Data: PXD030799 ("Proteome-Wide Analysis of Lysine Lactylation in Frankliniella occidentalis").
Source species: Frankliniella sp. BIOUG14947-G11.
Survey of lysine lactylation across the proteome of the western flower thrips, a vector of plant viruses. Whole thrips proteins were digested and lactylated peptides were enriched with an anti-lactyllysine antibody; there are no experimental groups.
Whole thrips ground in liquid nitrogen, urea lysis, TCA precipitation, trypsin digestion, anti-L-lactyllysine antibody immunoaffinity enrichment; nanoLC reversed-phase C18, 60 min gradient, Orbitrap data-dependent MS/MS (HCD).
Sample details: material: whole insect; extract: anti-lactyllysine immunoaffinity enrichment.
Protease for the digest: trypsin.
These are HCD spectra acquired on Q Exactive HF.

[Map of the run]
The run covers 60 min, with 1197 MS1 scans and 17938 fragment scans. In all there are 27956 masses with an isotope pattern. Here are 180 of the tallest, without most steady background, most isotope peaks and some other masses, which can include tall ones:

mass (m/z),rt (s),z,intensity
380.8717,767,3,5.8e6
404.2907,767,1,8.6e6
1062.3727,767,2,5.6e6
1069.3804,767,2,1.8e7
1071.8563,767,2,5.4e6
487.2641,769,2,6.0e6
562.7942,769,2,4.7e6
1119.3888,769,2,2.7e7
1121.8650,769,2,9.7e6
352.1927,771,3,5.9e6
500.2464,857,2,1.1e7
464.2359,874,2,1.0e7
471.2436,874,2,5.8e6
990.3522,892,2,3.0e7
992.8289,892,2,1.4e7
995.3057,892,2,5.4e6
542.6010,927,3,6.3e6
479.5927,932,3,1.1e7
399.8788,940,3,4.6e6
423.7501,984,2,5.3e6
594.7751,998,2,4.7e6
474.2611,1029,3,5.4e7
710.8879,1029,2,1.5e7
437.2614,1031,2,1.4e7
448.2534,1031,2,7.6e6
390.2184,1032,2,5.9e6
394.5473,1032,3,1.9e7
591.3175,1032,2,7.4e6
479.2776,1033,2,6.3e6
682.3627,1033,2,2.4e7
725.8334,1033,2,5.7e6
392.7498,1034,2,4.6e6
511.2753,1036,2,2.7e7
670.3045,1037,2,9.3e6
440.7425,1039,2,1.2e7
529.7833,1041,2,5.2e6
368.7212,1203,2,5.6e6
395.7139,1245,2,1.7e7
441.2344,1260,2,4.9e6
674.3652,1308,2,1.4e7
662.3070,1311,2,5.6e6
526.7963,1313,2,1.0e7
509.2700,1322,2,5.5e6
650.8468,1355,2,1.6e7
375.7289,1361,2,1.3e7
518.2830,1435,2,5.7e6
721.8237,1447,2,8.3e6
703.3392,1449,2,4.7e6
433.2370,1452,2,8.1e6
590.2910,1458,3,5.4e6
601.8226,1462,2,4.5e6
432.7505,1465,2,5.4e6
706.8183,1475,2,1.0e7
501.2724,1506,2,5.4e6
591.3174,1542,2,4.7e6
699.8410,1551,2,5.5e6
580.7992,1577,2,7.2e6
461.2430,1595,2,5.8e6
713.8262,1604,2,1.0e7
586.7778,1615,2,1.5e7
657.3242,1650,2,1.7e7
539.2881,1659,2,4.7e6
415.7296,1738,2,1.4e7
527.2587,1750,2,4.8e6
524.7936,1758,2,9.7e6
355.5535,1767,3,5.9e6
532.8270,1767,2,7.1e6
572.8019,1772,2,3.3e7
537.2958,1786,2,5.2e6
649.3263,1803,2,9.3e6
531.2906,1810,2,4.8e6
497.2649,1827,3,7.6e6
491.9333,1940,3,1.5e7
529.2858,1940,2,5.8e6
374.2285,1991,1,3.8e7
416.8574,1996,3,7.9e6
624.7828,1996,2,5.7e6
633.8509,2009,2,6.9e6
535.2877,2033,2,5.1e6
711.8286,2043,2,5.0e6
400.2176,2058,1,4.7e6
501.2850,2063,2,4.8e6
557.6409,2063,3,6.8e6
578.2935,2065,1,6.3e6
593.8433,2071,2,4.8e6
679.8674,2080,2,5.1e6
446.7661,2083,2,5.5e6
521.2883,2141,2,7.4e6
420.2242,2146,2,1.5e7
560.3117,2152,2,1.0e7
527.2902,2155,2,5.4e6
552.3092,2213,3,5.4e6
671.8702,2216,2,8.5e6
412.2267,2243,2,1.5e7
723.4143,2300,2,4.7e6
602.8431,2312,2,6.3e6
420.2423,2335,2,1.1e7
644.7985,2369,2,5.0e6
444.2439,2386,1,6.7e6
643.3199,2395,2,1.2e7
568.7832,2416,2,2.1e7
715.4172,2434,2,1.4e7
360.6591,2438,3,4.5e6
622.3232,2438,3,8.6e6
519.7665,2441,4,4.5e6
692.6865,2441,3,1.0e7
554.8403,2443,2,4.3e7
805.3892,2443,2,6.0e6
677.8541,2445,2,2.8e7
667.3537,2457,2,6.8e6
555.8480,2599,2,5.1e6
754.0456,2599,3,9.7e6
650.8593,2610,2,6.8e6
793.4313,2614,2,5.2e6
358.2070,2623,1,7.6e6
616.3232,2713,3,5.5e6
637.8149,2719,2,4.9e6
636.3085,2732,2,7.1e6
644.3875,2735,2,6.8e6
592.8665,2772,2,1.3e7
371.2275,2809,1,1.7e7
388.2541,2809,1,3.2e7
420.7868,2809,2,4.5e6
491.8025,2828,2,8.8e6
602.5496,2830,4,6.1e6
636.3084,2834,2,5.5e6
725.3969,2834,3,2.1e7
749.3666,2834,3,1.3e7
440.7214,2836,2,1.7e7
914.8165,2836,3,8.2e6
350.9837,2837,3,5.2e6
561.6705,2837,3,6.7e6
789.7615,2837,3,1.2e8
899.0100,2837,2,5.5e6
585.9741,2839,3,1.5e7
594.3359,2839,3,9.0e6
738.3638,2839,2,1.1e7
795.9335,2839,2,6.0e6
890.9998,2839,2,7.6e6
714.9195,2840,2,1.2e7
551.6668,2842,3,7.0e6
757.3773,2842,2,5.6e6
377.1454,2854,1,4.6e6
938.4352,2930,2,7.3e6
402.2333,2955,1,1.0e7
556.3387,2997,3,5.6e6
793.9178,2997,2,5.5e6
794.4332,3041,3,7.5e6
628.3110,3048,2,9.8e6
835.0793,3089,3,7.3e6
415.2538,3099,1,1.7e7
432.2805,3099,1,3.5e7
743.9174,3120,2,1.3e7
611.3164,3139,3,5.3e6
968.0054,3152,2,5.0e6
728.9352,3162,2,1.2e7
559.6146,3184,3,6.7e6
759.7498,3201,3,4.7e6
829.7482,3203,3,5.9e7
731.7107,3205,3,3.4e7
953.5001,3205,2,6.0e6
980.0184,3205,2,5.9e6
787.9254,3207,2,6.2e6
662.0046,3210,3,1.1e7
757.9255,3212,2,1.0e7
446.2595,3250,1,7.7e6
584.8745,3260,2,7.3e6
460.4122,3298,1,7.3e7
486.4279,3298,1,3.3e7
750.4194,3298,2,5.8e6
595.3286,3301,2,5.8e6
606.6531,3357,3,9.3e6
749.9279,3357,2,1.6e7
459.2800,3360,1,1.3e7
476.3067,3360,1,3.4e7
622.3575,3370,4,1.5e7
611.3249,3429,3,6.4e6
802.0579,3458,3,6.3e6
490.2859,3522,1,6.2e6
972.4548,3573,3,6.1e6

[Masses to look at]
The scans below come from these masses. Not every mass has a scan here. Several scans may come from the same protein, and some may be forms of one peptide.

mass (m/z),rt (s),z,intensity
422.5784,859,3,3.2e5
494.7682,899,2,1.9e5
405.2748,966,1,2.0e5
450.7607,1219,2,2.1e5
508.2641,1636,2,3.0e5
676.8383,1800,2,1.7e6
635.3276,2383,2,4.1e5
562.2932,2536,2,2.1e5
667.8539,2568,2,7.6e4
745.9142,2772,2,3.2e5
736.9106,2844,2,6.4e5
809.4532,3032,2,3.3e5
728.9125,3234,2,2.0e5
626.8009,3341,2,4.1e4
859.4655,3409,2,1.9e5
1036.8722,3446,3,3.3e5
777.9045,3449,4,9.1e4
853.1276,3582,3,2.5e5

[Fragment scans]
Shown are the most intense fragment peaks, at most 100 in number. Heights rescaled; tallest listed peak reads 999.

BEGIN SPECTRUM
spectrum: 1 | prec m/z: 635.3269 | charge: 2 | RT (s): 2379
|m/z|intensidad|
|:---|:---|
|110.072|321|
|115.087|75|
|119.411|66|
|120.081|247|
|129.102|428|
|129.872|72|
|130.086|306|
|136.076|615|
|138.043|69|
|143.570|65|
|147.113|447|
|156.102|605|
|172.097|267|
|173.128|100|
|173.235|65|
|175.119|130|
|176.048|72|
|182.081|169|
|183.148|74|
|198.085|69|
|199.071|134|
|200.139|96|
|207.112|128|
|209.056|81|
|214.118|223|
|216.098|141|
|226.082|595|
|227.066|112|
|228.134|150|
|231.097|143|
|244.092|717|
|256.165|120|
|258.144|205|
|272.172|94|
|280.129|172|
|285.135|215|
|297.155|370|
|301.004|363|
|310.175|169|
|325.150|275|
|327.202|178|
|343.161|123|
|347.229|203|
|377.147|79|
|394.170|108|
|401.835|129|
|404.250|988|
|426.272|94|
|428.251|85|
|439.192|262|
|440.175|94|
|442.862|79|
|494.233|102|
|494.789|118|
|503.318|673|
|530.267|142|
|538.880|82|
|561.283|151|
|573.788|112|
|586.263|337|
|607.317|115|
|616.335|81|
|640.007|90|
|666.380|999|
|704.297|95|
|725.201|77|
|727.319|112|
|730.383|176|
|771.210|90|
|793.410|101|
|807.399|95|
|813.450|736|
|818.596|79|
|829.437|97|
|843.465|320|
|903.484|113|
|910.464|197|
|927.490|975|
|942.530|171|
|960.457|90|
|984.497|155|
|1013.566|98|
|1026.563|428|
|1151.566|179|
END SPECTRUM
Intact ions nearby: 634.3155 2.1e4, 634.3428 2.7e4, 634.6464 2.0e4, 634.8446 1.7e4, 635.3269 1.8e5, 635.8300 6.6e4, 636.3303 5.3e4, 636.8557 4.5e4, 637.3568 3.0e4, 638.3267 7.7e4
Putative peptide: ENVNFYVGK[Lactyl]K
Match probability: 90%
Other candidates: none close
Fragment ions: immonium F (120.081), y1-H2O (129.102), y1-NH3 (130.086), immonium Y (136.076), y1 (147.113), NV internal (214.118), a2 (216.098), b2-H2O (226.082), b2-NH3 (227.066), b2 (244.092), GK[Lactyl] internal (258.144), b3-H2O (325.150), b3 (343.161), y2 (347.229), y3 (404.250), b4-H2O (439.192), b4-NH3 (440.175), y4 (503.318), b5-H2O (586.263), y5 (666.380), y6 (813.450), y7-NH3 (910.464), y7 (927.490), y8 (1026.563)

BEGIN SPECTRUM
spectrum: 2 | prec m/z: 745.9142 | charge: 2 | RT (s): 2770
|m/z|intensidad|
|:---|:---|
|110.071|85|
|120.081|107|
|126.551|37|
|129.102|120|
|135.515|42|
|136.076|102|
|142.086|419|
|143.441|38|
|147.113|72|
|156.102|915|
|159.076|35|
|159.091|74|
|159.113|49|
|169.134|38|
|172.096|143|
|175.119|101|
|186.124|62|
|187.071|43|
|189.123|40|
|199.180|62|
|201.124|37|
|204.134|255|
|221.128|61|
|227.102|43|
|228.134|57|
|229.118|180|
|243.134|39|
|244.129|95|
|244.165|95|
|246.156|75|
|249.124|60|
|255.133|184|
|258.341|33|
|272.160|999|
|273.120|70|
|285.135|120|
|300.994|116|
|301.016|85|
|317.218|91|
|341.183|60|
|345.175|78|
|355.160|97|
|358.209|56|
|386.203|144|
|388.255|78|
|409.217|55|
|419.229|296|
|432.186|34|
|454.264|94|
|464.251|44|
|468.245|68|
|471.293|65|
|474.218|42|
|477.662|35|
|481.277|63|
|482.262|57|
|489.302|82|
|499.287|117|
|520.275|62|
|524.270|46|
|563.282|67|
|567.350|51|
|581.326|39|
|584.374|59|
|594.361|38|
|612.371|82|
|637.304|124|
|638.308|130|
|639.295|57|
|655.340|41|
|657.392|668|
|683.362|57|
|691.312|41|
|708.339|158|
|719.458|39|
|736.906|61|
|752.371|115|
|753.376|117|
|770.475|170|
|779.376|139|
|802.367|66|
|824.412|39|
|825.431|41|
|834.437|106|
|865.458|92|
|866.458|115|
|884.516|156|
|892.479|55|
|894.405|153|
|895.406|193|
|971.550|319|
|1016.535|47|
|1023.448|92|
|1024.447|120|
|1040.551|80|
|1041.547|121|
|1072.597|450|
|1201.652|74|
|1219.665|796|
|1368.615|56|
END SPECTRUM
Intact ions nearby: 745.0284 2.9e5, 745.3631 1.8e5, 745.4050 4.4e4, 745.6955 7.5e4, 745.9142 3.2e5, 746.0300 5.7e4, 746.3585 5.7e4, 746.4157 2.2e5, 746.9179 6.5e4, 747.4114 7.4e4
Putative peptide: AK[Lactyl]FTSNLPATAIGK
Match probability: 90%
Other candidates: none close
Fragment ions: immonium F (120.081), y1-H2O (129.102), y1 (147.113), y2-H2O (186.124), y2 (204.134), FT-CO internal (221.128), NL internal (228.134), ATA internal (244.129), a2 (244.165), FT internal (249.124), b2-NH3 (255.133), b2 (272.160), y3 (317.218), PATA internal (341.183), y4 (388.255), b3 (419.229), PATAI internal (454.264), y5-H2O (471.293), y5 (489.302), b4 (520.275), y7 (657.392), p-H2O²⁺ (736.906), y8 (770.475), b7 (834.437), y9 (884.516), y10 (971.550), y11 (1072.597), y12-H2O (1201.652), y12 (1219.665)

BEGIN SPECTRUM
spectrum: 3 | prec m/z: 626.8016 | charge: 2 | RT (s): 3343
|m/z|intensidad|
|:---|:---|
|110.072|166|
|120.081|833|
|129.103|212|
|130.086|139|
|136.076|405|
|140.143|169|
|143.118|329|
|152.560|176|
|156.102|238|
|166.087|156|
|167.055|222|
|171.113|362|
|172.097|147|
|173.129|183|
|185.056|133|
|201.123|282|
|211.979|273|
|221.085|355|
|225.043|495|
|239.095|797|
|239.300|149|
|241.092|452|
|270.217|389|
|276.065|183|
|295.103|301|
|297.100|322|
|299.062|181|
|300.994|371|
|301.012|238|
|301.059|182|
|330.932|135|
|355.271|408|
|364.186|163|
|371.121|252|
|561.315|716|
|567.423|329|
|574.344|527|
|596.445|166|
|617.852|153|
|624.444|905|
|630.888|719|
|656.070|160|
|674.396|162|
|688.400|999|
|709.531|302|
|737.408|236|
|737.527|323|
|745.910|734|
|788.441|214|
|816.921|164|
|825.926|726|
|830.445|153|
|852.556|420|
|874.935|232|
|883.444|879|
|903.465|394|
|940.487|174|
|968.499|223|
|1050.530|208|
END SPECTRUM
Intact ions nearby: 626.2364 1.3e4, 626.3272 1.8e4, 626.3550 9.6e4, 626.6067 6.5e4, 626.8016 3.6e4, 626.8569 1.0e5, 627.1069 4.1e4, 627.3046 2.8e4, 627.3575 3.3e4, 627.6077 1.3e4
Putative peptide: DSFDNIWK[Lactyl]R
Match probability: 40%
Other candidates: none close
Fragment ions: immonium F (120.081), b2-H2O (185.056), y3 (561.315), y4 (674.396), y5 (788.441), y6 (903.465), y7 (1050.530)

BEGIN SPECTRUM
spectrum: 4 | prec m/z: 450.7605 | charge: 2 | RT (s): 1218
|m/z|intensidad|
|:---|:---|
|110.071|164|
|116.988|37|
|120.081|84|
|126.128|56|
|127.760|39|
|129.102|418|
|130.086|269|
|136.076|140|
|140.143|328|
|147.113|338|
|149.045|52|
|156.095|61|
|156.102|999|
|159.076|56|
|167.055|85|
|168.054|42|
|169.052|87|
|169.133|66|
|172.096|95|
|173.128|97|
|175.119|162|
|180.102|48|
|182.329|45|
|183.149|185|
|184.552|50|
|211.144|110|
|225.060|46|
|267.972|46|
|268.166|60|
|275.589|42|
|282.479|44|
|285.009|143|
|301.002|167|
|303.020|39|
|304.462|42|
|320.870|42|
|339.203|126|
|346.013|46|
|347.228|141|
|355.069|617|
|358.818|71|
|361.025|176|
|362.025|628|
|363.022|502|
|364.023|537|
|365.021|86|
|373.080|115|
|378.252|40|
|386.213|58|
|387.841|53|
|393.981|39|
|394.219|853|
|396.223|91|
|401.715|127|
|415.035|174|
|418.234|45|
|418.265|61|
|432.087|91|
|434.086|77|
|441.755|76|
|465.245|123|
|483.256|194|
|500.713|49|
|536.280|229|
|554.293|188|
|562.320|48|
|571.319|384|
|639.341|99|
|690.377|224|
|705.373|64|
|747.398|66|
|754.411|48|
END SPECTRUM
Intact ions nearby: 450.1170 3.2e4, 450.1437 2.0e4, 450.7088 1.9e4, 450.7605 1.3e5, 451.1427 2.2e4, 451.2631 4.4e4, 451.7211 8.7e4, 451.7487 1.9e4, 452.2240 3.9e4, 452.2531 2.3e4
Putative peptide: IPQGSK[hydroxyisobutyryl]GK
Match probability: 80%
Other candidates: none close
Fragment ions: y1-H2O (129.102), y1-NH3 (130.086), y1 (147.113), a2 (183.149), b2 (211.144), b3 (339.203), y7²⁺ (394.219), b4 (396.223), y3 (418.265), p-H2O²⁺ (441.755), b5-H2O (465.245), b5 (483.256), y5 (562.320), y6 (690.377), b7 (754.411)

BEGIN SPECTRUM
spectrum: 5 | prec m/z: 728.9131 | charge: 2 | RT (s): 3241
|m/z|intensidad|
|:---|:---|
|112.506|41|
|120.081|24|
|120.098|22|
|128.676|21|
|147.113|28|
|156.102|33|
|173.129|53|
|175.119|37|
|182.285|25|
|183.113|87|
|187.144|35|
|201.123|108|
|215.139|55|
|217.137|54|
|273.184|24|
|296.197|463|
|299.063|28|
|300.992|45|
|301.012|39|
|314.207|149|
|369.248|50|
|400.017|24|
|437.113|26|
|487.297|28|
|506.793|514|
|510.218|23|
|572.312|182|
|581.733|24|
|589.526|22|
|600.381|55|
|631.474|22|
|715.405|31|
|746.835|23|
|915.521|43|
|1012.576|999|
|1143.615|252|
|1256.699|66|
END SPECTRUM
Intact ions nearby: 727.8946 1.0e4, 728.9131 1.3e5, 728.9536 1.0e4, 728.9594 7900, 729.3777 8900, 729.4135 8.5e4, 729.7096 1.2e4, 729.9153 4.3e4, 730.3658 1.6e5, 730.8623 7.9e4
Putative peptide: VTIMPK[Lactyl]DIQLAR
Match probability: 90%
Other candidates: none close
Fragment ions: a2 (173.129), y1 (175.119), b2-H2O (183.113), TI-CO internal (187.144), b2 (201.123), TI internal (215.139), b3-H2O (296.197), b3 (314.207), y4 (487.297), y8²⁺ (506.793), y9²⁺ (572.312), y5 (600.381), y6 (715.405), y7 (915.521), y8 (1012.576), y9 (1143.615), y10 (1256.699)

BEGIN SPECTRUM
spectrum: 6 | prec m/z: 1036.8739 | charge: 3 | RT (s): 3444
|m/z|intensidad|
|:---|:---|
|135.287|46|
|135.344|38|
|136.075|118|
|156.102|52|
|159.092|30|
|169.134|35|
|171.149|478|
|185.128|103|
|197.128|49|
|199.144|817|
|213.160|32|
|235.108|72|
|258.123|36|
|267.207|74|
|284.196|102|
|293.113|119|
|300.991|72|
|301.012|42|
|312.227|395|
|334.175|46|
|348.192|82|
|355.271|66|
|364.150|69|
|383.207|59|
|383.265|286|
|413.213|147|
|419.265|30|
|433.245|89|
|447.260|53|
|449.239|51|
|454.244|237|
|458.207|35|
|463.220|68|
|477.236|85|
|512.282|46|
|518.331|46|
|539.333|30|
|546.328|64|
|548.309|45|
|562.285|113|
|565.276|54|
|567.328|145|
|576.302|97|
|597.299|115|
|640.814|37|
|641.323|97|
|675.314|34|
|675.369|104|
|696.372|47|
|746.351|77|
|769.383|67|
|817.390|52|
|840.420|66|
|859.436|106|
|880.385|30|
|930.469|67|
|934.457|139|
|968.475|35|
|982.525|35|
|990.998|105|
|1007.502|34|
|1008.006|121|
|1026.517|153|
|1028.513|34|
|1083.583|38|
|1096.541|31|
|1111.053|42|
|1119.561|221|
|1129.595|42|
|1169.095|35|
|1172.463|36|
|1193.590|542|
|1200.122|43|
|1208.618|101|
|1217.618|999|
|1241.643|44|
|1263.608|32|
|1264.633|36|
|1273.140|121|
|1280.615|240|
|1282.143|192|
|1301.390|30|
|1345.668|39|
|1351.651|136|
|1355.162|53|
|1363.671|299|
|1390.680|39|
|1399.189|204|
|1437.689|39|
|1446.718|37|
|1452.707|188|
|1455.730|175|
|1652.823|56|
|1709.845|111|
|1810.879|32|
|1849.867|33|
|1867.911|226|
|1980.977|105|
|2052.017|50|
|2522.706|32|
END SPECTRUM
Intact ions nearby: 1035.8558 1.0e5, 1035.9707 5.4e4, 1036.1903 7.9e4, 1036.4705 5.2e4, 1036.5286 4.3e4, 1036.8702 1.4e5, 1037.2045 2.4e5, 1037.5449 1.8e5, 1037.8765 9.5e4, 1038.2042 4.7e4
Putative peptide: VVIAYEPVWAIGTGK[Lactyl]TASPQQAQEVHEK
Match probability: 90%
Other candidates: none close
Fragment ions: immonium Y (136.075), immonium W (159.092), PV-CO internal (169.134), a2 (171.149), IA internal (185.128), PV internal (197.128), b2 (199.144), VI internal (213.160), AY internal (235.108), WA internal (258.123), VIA internal (284.196), YE internal (293.113), b3 (312.227), IAY internal (348.192), a4 (355.271), AYE internal (364.150), PVW internal (383.207), b4 (383.265), y3 (413.213), VIAY internal (447.260), PVWA internal (454.244), IAYE internal (477.236), y4 (512.282), a5 (518.331), b5 (546.328), PVWAI internal (567.328), y10²⁺ (597.299), y11²⁺ (640.814), y5 (641.323), b6 (675.369), y6 (769.383), y7 (840.420), y17²⁺ (934.457), y8 (968.475), y18²⁺ (990.998), y19²⁺ (1026.517), y9 (1096.541), y20-NH3²⁺ (1111.053), y20²⁺ (1119.561), y21²⁺ (1169.095), y10 (1193.590), y22-H2O²⁺ (1208.618), y22²⁺ (1217.618), y23-H2O²⁺ (1273.140), y11 (1280.615), y23²⁺ (1282.143), y12 (1351.651), y24-NH3²⁺ (1355.162), y24²⁺ (1363.671), y25-NH3²⁺ (1390.680), y25²⁺ (1399.189), y26-H2O²⁺ (1446.718), y13 (1452.707), y26²⁺ (1455.730), y14 (1652.823), y15 (1709.845), y16 (1810.879), y17 (1867.911), y18 (1980.977), y19 (2052.017)

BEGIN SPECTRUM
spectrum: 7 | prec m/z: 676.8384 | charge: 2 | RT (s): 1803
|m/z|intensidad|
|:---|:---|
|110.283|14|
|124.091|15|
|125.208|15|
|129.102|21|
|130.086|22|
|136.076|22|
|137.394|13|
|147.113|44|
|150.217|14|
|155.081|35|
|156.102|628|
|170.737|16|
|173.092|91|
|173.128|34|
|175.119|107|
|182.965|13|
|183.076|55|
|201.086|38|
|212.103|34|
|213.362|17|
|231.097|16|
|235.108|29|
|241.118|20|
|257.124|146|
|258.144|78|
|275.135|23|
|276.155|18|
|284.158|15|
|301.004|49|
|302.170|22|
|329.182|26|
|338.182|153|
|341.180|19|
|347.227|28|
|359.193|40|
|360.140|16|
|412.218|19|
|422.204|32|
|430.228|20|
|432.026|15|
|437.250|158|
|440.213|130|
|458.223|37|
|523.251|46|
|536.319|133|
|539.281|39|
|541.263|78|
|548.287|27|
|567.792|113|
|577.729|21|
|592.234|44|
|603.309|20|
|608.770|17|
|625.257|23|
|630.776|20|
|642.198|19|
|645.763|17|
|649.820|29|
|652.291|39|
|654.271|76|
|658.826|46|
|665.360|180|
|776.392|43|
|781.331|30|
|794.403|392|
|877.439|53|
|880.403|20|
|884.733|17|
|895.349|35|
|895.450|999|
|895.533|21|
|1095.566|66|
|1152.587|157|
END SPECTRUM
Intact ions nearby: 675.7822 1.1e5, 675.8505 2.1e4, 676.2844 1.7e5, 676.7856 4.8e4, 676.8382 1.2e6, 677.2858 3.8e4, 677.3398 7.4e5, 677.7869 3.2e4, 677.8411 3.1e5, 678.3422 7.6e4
Putative peptide: EAGK[Lactyl]TEEVVYR
Match probability: 90%
Other candidates: none close
Fragment ions: immonium Y (136.076), a2 (173.092), y1 (175.119), b2-H2O (183.076), b2 (201.086), TE internal (231.097), GK[Lactyl] internal (258.144), K[Lactyl]T-H2O internal (284.158), K[Lactyl]T internal (302.170), AGK[Lactyl] internal (329.182), y2 (338.182), GK[Lactyl]T-H2O internal (341.180), GK[Lactyl]T internal (359.193), TEE internal (360.140), a4 (430.228), y3 (437.250), b4-H2O (440.213), b4 (458.223), y4 (536.319), y8-H2O²⁺ (539.281), b5-H2O (541.263), y8²⁺ (548.287), y9-H2O²⁺ (567.792), y10-H2O²⁺ (603.309), y5 (665.360), y6-H2O (776.392), y6 (794.403), y7-H2O (877.439), y7 (895.450), y8 (1095.566), y9 (1152.587)

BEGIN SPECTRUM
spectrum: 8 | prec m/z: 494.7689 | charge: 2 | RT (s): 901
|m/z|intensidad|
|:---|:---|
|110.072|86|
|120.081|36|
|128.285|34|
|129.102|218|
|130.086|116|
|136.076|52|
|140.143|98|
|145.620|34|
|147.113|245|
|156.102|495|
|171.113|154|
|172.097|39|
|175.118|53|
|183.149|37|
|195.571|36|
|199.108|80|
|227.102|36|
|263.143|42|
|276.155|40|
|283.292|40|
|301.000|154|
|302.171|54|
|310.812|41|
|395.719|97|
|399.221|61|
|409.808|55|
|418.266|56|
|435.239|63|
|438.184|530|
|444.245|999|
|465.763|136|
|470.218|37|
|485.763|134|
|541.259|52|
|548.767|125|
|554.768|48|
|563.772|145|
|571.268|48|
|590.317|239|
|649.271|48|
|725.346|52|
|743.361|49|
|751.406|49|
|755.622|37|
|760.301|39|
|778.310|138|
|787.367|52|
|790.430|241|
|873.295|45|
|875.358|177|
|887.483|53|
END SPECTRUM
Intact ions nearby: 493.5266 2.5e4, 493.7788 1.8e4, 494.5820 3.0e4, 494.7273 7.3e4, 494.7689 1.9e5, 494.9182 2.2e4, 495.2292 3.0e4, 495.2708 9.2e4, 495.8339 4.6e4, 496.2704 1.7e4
Putative peptide: TPK[Lactyl]GDATVK
Match probability: 90%
Other candidates: none close
Fragment ions: y1-H2O (129.102), y1-NH3 (130.086), y1 (147.113), a2 (171.113), b2 (199.108), y7²⁺ (395.719), b3 (399.221), y4 (418.266), y8-H2O²⁺ (435.239), y8²⁺ (444.245), p-H2O²⁺ (485.763), PK[Lactyl]GDA internal (541.259), b5 (571.268), y6 (590.317), b7-H2O (725.346), b7 (743.361), y7 (790.430), y8 (887.483)

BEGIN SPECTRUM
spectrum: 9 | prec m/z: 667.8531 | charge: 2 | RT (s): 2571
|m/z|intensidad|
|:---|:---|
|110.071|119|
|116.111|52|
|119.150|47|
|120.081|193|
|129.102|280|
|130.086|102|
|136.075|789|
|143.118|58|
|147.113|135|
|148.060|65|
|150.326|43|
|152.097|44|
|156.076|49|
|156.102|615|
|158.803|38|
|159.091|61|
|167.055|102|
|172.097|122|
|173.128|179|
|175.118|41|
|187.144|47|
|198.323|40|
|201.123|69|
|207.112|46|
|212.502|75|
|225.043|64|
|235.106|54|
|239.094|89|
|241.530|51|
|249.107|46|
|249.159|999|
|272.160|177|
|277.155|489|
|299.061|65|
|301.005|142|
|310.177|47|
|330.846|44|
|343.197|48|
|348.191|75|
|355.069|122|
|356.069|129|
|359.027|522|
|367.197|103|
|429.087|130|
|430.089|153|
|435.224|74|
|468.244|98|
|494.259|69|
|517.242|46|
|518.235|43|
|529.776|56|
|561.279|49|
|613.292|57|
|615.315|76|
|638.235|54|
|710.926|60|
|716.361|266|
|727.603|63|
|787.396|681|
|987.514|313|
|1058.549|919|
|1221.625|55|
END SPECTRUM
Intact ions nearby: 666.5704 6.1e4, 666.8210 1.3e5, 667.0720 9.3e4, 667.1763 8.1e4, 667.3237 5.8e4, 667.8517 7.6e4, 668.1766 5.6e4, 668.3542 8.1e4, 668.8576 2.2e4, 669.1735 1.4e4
Putative peptide: LYAK[Lactyl]ATFTGYK
Match probability: 90%
Other candidates: none close
Fragment ions: immonium F (120.081), y1-H2O (129.102), y1-NH3 (130.086), immonium Y (136.075), y1 (147.113), YA-CO internal (207.112), YA internal (235.106), a2 (249.159), AK[Lactyl] internal (272.160), b2 (277.155), y2 (310.177), AK[Lactyl]A internal (343.197), b3 (348.191), y3 (367.197), YAK[Lactyl] internal (435.224), y4 (468.244), y8²⁺ (494.259), y9²⁺ (529.776), y5 (615.315), y6 (716.361), y7 (787.396), y8 (987.514), y9 (1058.549), y10 (1221.625)

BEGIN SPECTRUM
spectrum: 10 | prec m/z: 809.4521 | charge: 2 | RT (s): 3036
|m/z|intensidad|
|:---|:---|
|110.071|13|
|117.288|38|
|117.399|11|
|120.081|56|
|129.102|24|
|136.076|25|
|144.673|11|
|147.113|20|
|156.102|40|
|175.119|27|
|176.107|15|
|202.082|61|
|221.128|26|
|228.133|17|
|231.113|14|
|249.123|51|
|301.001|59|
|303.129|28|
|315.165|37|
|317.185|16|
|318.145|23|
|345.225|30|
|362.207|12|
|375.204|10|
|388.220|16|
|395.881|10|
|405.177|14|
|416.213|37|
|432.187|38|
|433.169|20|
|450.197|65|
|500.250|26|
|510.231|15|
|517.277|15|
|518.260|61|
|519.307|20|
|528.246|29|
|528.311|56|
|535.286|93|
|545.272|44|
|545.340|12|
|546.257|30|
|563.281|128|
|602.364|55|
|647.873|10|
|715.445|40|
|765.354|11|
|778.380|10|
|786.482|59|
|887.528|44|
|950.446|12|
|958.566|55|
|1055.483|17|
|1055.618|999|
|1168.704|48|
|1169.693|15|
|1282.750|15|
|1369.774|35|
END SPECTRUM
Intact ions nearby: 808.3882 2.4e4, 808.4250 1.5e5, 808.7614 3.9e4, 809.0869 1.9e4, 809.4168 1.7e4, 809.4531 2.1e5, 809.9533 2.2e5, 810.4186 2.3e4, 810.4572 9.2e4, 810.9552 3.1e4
Putative peptide: FTSNLPATAIGK[Lactyl]GIR
Match probability: 90%
Other candidates: none close
Fragment ions: immonium F (120.081), y1 (175.119), SN internal (202.082), a2 (221.128), NL internal (228.133), b2-H2O (231.113), b2 (249.123), TSN internal (303.129), SNL internal (315.165), b3-H2O (318.145), y3 (345.225), TSNL internal (416.213), b4-H2O (432.187), b4-NH3 (433.169), b4 (450.197), y10-H2O²⁺ (519.307), y10²⁺ (528.311), a5 (535.286), b5-H2O (545.272), y4 (545.340), b5-NH3 (546.257), b5 (563.281), y5 (602.364), y6 (715.445), y7 (786.482), y8 (887.528), y9 (958.566), y10 (1055.618), y11 (1168.704), y12 (1282.750), y13 (1369.774)

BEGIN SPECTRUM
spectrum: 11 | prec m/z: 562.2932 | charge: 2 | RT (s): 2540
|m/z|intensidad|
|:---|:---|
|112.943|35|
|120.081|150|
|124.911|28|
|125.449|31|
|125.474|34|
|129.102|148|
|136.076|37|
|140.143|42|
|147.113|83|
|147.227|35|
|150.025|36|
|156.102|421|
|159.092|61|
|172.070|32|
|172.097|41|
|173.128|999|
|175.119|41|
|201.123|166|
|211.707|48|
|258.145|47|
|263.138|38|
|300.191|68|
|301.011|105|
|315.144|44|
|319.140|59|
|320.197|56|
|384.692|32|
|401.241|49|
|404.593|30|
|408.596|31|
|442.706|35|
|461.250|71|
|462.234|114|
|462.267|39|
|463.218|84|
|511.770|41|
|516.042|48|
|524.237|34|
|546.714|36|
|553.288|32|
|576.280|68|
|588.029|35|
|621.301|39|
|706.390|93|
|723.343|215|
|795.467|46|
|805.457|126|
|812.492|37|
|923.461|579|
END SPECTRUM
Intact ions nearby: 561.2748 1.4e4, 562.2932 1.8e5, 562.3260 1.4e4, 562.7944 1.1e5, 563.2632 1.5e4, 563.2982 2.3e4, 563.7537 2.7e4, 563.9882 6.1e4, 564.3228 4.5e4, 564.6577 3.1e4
Putative peptide: TVK[Lactyl]FDWQK
Match probability: 90%
Other candidates: none close
Fragment ions: immonium F (120.081), y1-H2O (129.102), y1 (147.113), immonium W (159.092), a2 (173.128), b2 (201.123), y2-NH3 (258.145), VK[Lactyl] internal (300.191), WQ internal (315.144), b3 (401.241), y3 (461.250), y6²⁺ (462.234), K[Lactyl]FD internal (463.218), y7²⁺ (511.770), p-H2O²⁺ (553.288), y4 (576.280), y5 (723.343), y6 (923.461)

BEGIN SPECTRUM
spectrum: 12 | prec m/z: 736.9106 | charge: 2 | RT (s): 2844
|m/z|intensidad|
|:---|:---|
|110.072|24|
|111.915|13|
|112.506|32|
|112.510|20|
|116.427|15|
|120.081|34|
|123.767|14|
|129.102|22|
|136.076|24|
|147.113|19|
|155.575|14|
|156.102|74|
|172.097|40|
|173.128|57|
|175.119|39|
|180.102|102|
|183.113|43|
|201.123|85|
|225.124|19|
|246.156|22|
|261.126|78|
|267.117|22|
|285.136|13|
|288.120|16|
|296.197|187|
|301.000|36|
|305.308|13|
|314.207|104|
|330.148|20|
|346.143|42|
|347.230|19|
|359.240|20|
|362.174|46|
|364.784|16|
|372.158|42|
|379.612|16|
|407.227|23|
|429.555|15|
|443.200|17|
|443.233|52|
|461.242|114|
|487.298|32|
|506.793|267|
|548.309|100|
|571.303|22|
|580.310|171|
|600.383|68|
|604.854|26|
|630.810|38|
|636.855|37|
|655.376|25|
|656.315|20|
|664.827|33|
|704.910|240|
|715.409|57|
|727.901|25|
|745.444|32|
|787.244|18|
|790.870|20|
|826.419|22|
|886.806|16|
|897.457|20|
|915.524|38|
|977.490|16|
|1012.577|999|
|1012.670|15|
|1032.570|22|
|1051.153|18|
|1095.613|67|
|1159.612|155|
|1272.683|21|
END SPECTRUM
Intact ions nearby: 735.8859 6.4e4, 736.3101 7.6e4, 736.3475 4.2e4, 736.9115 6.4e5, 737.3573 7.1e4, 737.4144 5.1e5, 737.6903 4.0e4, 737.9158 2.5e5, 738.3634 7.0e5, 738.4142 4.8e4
Compared with scan 5, the neutral mass is about 16.00 Da heavier. Recurring here: scan 5's b3, y1, y4, y5, y6, y7, y8 and y8²⁺. Moved by the same mass, divided by the ion's charge: scan 5's y9 to 1159.612, y9²⁺ to 580.310.
Putative peptide: VTIM[Oxidation]PK[Lactyl]DIQLAR
Match probability: 90%
Other candidates: none close
Fragment ions: a2 (173.128), y1 (175.119), b2-H2O (183.113), b2 (201.123), y2 (246.156), IM[Oxidation] internal (261.126), b3-H2O (296.197), b3 (314.207), y3 (359.240), TIM[Oxidation] internal (362.174), b4-H2O (443.233), b4 (461.242), y4 (487.298), y8²⁺ (506.793), y9-CH4SO²⁺ (548.309), y9-H2O²⁺ (571.303), y9²⁺ (580.310), y5 (600.383), y10-CH4SO²⁺ (604.854), y10²⁺ (636.855), p-CH4SO²⁺ (704.910), y6 (715.409), p-H2O²⁺ (727.901), y7 (915.524), y8 (1012.577), y9-CH4SO (1095.613), y9 (1159.612)

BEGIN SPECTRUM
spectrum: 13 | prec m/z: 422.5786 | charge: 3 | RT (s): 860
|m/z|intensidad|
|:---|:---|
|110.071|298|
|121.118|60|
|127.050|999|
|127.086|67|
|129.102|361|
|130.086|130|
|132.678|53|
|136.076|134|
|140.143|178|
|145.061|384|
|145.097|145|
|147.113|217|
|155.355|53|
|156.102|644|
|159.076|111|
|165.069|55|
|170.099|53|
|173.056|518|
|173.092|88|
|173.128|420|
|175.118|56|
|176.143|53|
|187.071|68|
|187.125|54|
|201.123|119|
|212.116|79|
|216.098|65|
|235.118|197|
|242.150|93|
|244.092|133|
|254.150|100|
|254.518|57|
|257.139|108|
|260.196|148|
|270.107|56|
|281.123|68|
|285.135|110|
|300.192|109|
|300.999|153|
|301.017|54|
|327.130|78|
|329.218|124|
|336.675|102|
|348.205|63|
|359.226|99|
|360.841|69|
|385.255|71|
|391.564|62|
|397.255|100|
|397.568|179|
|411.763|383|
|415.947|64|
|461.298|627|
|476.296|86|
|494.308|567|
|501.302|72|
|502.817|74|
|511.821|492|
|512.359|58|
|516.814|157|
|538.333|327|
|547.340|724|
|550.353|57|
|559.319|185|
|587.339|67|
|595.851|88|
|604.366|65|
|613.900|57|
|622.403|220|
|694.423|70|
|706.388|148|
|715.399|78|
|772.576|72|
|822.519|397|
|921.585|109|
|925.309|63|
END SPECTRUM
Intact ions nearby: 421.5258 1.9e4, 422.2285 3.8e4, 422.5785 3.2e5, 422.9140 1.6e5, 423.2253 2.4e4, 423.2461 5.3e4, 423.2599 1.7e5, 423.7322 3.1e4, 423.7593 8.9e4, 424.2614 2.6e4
Putative peptide: GDATVK[Lactyl]KPHLK
Match probability: 80%
Other candidates: GDATVKK[Lactyl]PHLK (prob. 10%)
Fragment ions under the best match: immonium H (110.071), y1-H2O (129.102), y1-NH3 (130.086), a2 (145.061), AT-CO internal (145.097), y1 (147.113), DA-CO internal (159.076), b2 (173.056), AT internal (173.092), TV-CO internal (173.128), DA internal (187.071), TV internal (201.123), a3 (216.098), PH internal (235.118), b3 (244.092), y2 (260.196), VK[Lactyl] internal (300.192), b4-H2O (327.130), K[Lactyl]K internal (329.218), PHL internal (348.205), y3 (397.255), y6²⁺ (411.763), y7²⁺ (461.298), y4-H2O (476.296), y4 (494.308), y8-H2O²⁺ (502.817), y8²⁺ (511.821), y9-H2O²⁺ (538.333), y9²⁺ (547.340), y10-H2O²⁺ (595.851), y5 (622.403), y6 (822.519), y7 (921.585)

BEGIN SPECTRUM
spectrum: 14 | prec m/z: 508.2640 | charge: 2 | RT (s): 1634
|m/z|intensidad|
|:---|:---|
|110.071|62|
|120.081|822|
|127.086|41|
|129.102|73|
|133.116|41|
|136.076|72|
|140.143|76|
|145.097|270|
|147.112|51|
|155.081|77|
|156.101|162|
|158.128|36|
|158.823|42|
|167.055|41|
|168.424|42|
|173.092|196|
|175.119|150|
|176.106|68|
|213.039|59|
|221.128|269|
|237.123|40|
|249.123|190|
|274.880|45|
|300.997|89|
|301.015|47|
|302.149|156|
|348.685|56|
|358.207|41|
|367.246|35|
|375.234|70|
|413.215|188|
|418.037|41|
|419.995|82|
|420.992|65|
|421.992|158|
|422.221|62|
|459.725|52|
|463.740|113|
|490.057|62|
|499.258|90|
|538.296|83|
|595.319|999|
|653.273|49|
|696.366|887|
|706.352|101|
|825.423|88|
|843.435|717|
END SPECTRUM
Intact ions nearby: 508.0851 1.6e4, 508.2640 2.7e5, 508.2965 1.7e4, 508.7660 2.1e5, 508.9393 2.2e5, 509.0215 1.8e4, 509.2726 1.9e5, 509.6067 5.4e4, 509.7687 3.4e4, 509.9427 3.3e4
Putative peptide: ATFTGYK[Lactyl]R
Match probability: 90%
Other candidates: none close
Fragment ions: immonium F (120.081), immonium Y (136.076), a2 (145.097), b2-H2O (155.081), b2 (173.092), y1 (175.119), TF-CO internal (221.128), TF internal (249.123), b3-H2O (302.149), y5²⁺ (348.685), y2-NH3 (358.207), y2 (375.234), y6-H2O²⁺ (413.215), y6²⁺ (422.221), y7-H2O²⁺ (463.740), p-H2O²⁺ (499.258), y3 (538.296), y4 (595.319), y5 (696.366), y6-H2O (825.423), y6 (843.435)

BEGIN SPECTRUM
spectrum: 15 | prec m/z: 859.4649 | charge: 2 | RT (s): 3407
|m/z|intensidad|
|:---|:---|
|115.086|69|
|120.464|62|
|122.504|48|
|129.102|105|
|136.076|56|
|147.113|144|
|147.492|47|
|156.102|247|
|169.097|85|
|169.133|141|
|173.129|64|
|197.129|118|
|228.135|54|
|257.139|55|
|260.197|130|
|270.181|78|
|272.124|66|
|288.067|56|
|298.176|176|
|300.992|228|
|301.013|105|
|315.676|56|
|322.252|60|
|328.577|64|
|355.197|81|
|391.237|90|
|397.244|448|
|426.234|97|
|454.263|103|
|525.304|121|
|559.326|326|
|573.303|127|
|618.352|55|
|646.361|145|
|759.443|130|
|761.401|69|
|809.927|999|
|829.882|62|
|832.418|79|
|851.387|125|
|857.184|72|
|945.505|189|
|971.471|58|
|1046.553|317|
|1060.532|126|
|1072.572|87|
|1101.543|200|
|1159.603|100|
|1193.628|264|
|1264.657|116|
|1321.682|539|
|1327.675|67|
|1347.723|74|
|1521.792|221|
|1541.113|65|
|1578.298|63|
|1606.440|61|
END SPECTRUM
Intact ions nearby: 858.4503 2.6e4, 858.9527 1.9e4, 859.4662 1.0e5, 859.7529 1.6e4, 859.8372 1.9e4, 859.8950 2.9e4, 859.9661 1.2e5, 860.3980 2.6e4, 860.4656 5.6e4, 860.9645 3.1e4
Putative peptide: VPK[Lactyl]GAFTGEISPAMLK
Match probability: 90%
Other candidates: none close
Fragment ions: y1-H2O (129.102), y1 (147.113), PA internal (169.097), a2 (169.133), b2 (197.129), y2 (260.197), PK[Lactyl]-CO internal (270.181), PK[Lactyl] internal (298.176), PK[Lactyl]G internal (355.197), y3 (391.237), b3 (397.244), PK[Lactyl]GA internal (426.234), b4 (454.263), b5 (525.304), y5 (559.326), PK[Lactyl]GAF internal (573.303), y6 (646.361), y7 (759.443), y14²⁺ (761.401), y15²⁺ (809.927), y9 (945.505), y10 (1046.553), b10 (1072.572), b11 (1159.603), y11 (1193.628), y12 (1264.657), y13 (1321.682), b13 (1327.675), y14 (1521.792)

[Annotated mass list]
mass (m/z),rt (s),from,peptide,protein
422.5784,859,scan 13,GDATVK[Lactyl]KPHLK (site uncertain),Large ribosomal subunit protein eL33 (A0A6J1SZG9)
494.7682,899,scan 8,TPK[Lactyl]GDATVK,Large ribosomal subunit protein eL33 (A0A6J1SZG9)
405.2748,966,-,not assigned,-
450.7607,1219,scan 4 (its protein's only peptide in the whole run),IPQGSK[hydroxyisobutyryl]GK (uncertain),"Uncharacterized protein LOC127750738 isoform X1 (A0A9C6X4P2), if the peptide is right (rests on one peptide)"
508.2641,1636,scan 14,ATFTGYK[Lactyl]R,Large ribosomal subunit protein eL33 (A0A6J1SZG9)
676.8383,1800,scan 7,EAGK[Lactyl]TEEVVYR,Triosephosphate isomerase (A0A6J1RYY9)
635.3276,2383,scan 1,ENVNFYVGK[Lactyl]K,Large ribosomal subunit protein eL33 (A0A6J1SZG9)
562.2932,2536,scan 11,TVK[Lactyl]FDWQK,Large ribosomal subunit protein eL33 (A0A6J1SZG9)
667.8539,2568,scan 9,LYAK[Lactyl]ATFTGYK,Large ribosomal subunit protein eL33 (A0A6J1SZG9)
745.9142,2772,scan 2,AK[Lactyl]FTSNLPATAIGK,Large ribosomal subunit protein eL33 (A0A6J1SZG9)
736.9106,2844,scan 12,VTIM[Oxidation]PK[Lactyl]DIQLAR,Histone H3 (A0A6J1SS14)
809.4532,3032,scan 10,FTSNLPATAIGK[Lactyl]GIR,Large ribosomal subunit protein eL33 (A0A6J1SZG9)
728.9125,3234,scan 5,VTIMPK[Lactyl]DIQLAR,Histone H3 (A0A6J1SS14)
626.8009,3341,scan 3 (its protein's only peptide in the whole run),DSFDNIWK[Lactyl]R (only a guess),"glycogenin glucosyltransferase (A0A6J1SGN2), if the peptide is right (rests on one peptide)"
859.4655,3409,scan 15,VPK[Lactyl]GAFTGEISPAMLK,Triosephosphate isomerase (A0A6J1RYY9)
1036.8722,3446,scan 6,VVIAYEPVWAIGTGK[Lactyl]TASPQQAQEVHEK,Triosephosphate isomerase (A0A6J1RYY9)
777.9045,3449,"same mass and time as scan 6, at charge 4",VVIAYEPVWAIGTGK[Lactyl]TASPQQAQEVHEK,Triosephosphate isomerase (A0A6J1RYY9)
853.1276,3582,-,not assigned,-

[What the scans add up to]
- Scans 1, 2, 8, 9, 10, 11, 13 and 14: 8 peptides of Large ribosomal subunit protein eL33 (LOC113211907, A0A6J1SZG9, Frankliniella occidentalis). These scans cover residues 4-11, 19-32, 37-48, 69-78 and 120-136 of its 144 residues.
- Scans 6, 7 and 15: 3 peptides of Triosephosphate isomerase (LOC113203496, A0A6J1RYY9, Frankliniella occidentalis). These scans cover residues 68-83, 134-144 and 159-186 of its 247 residues.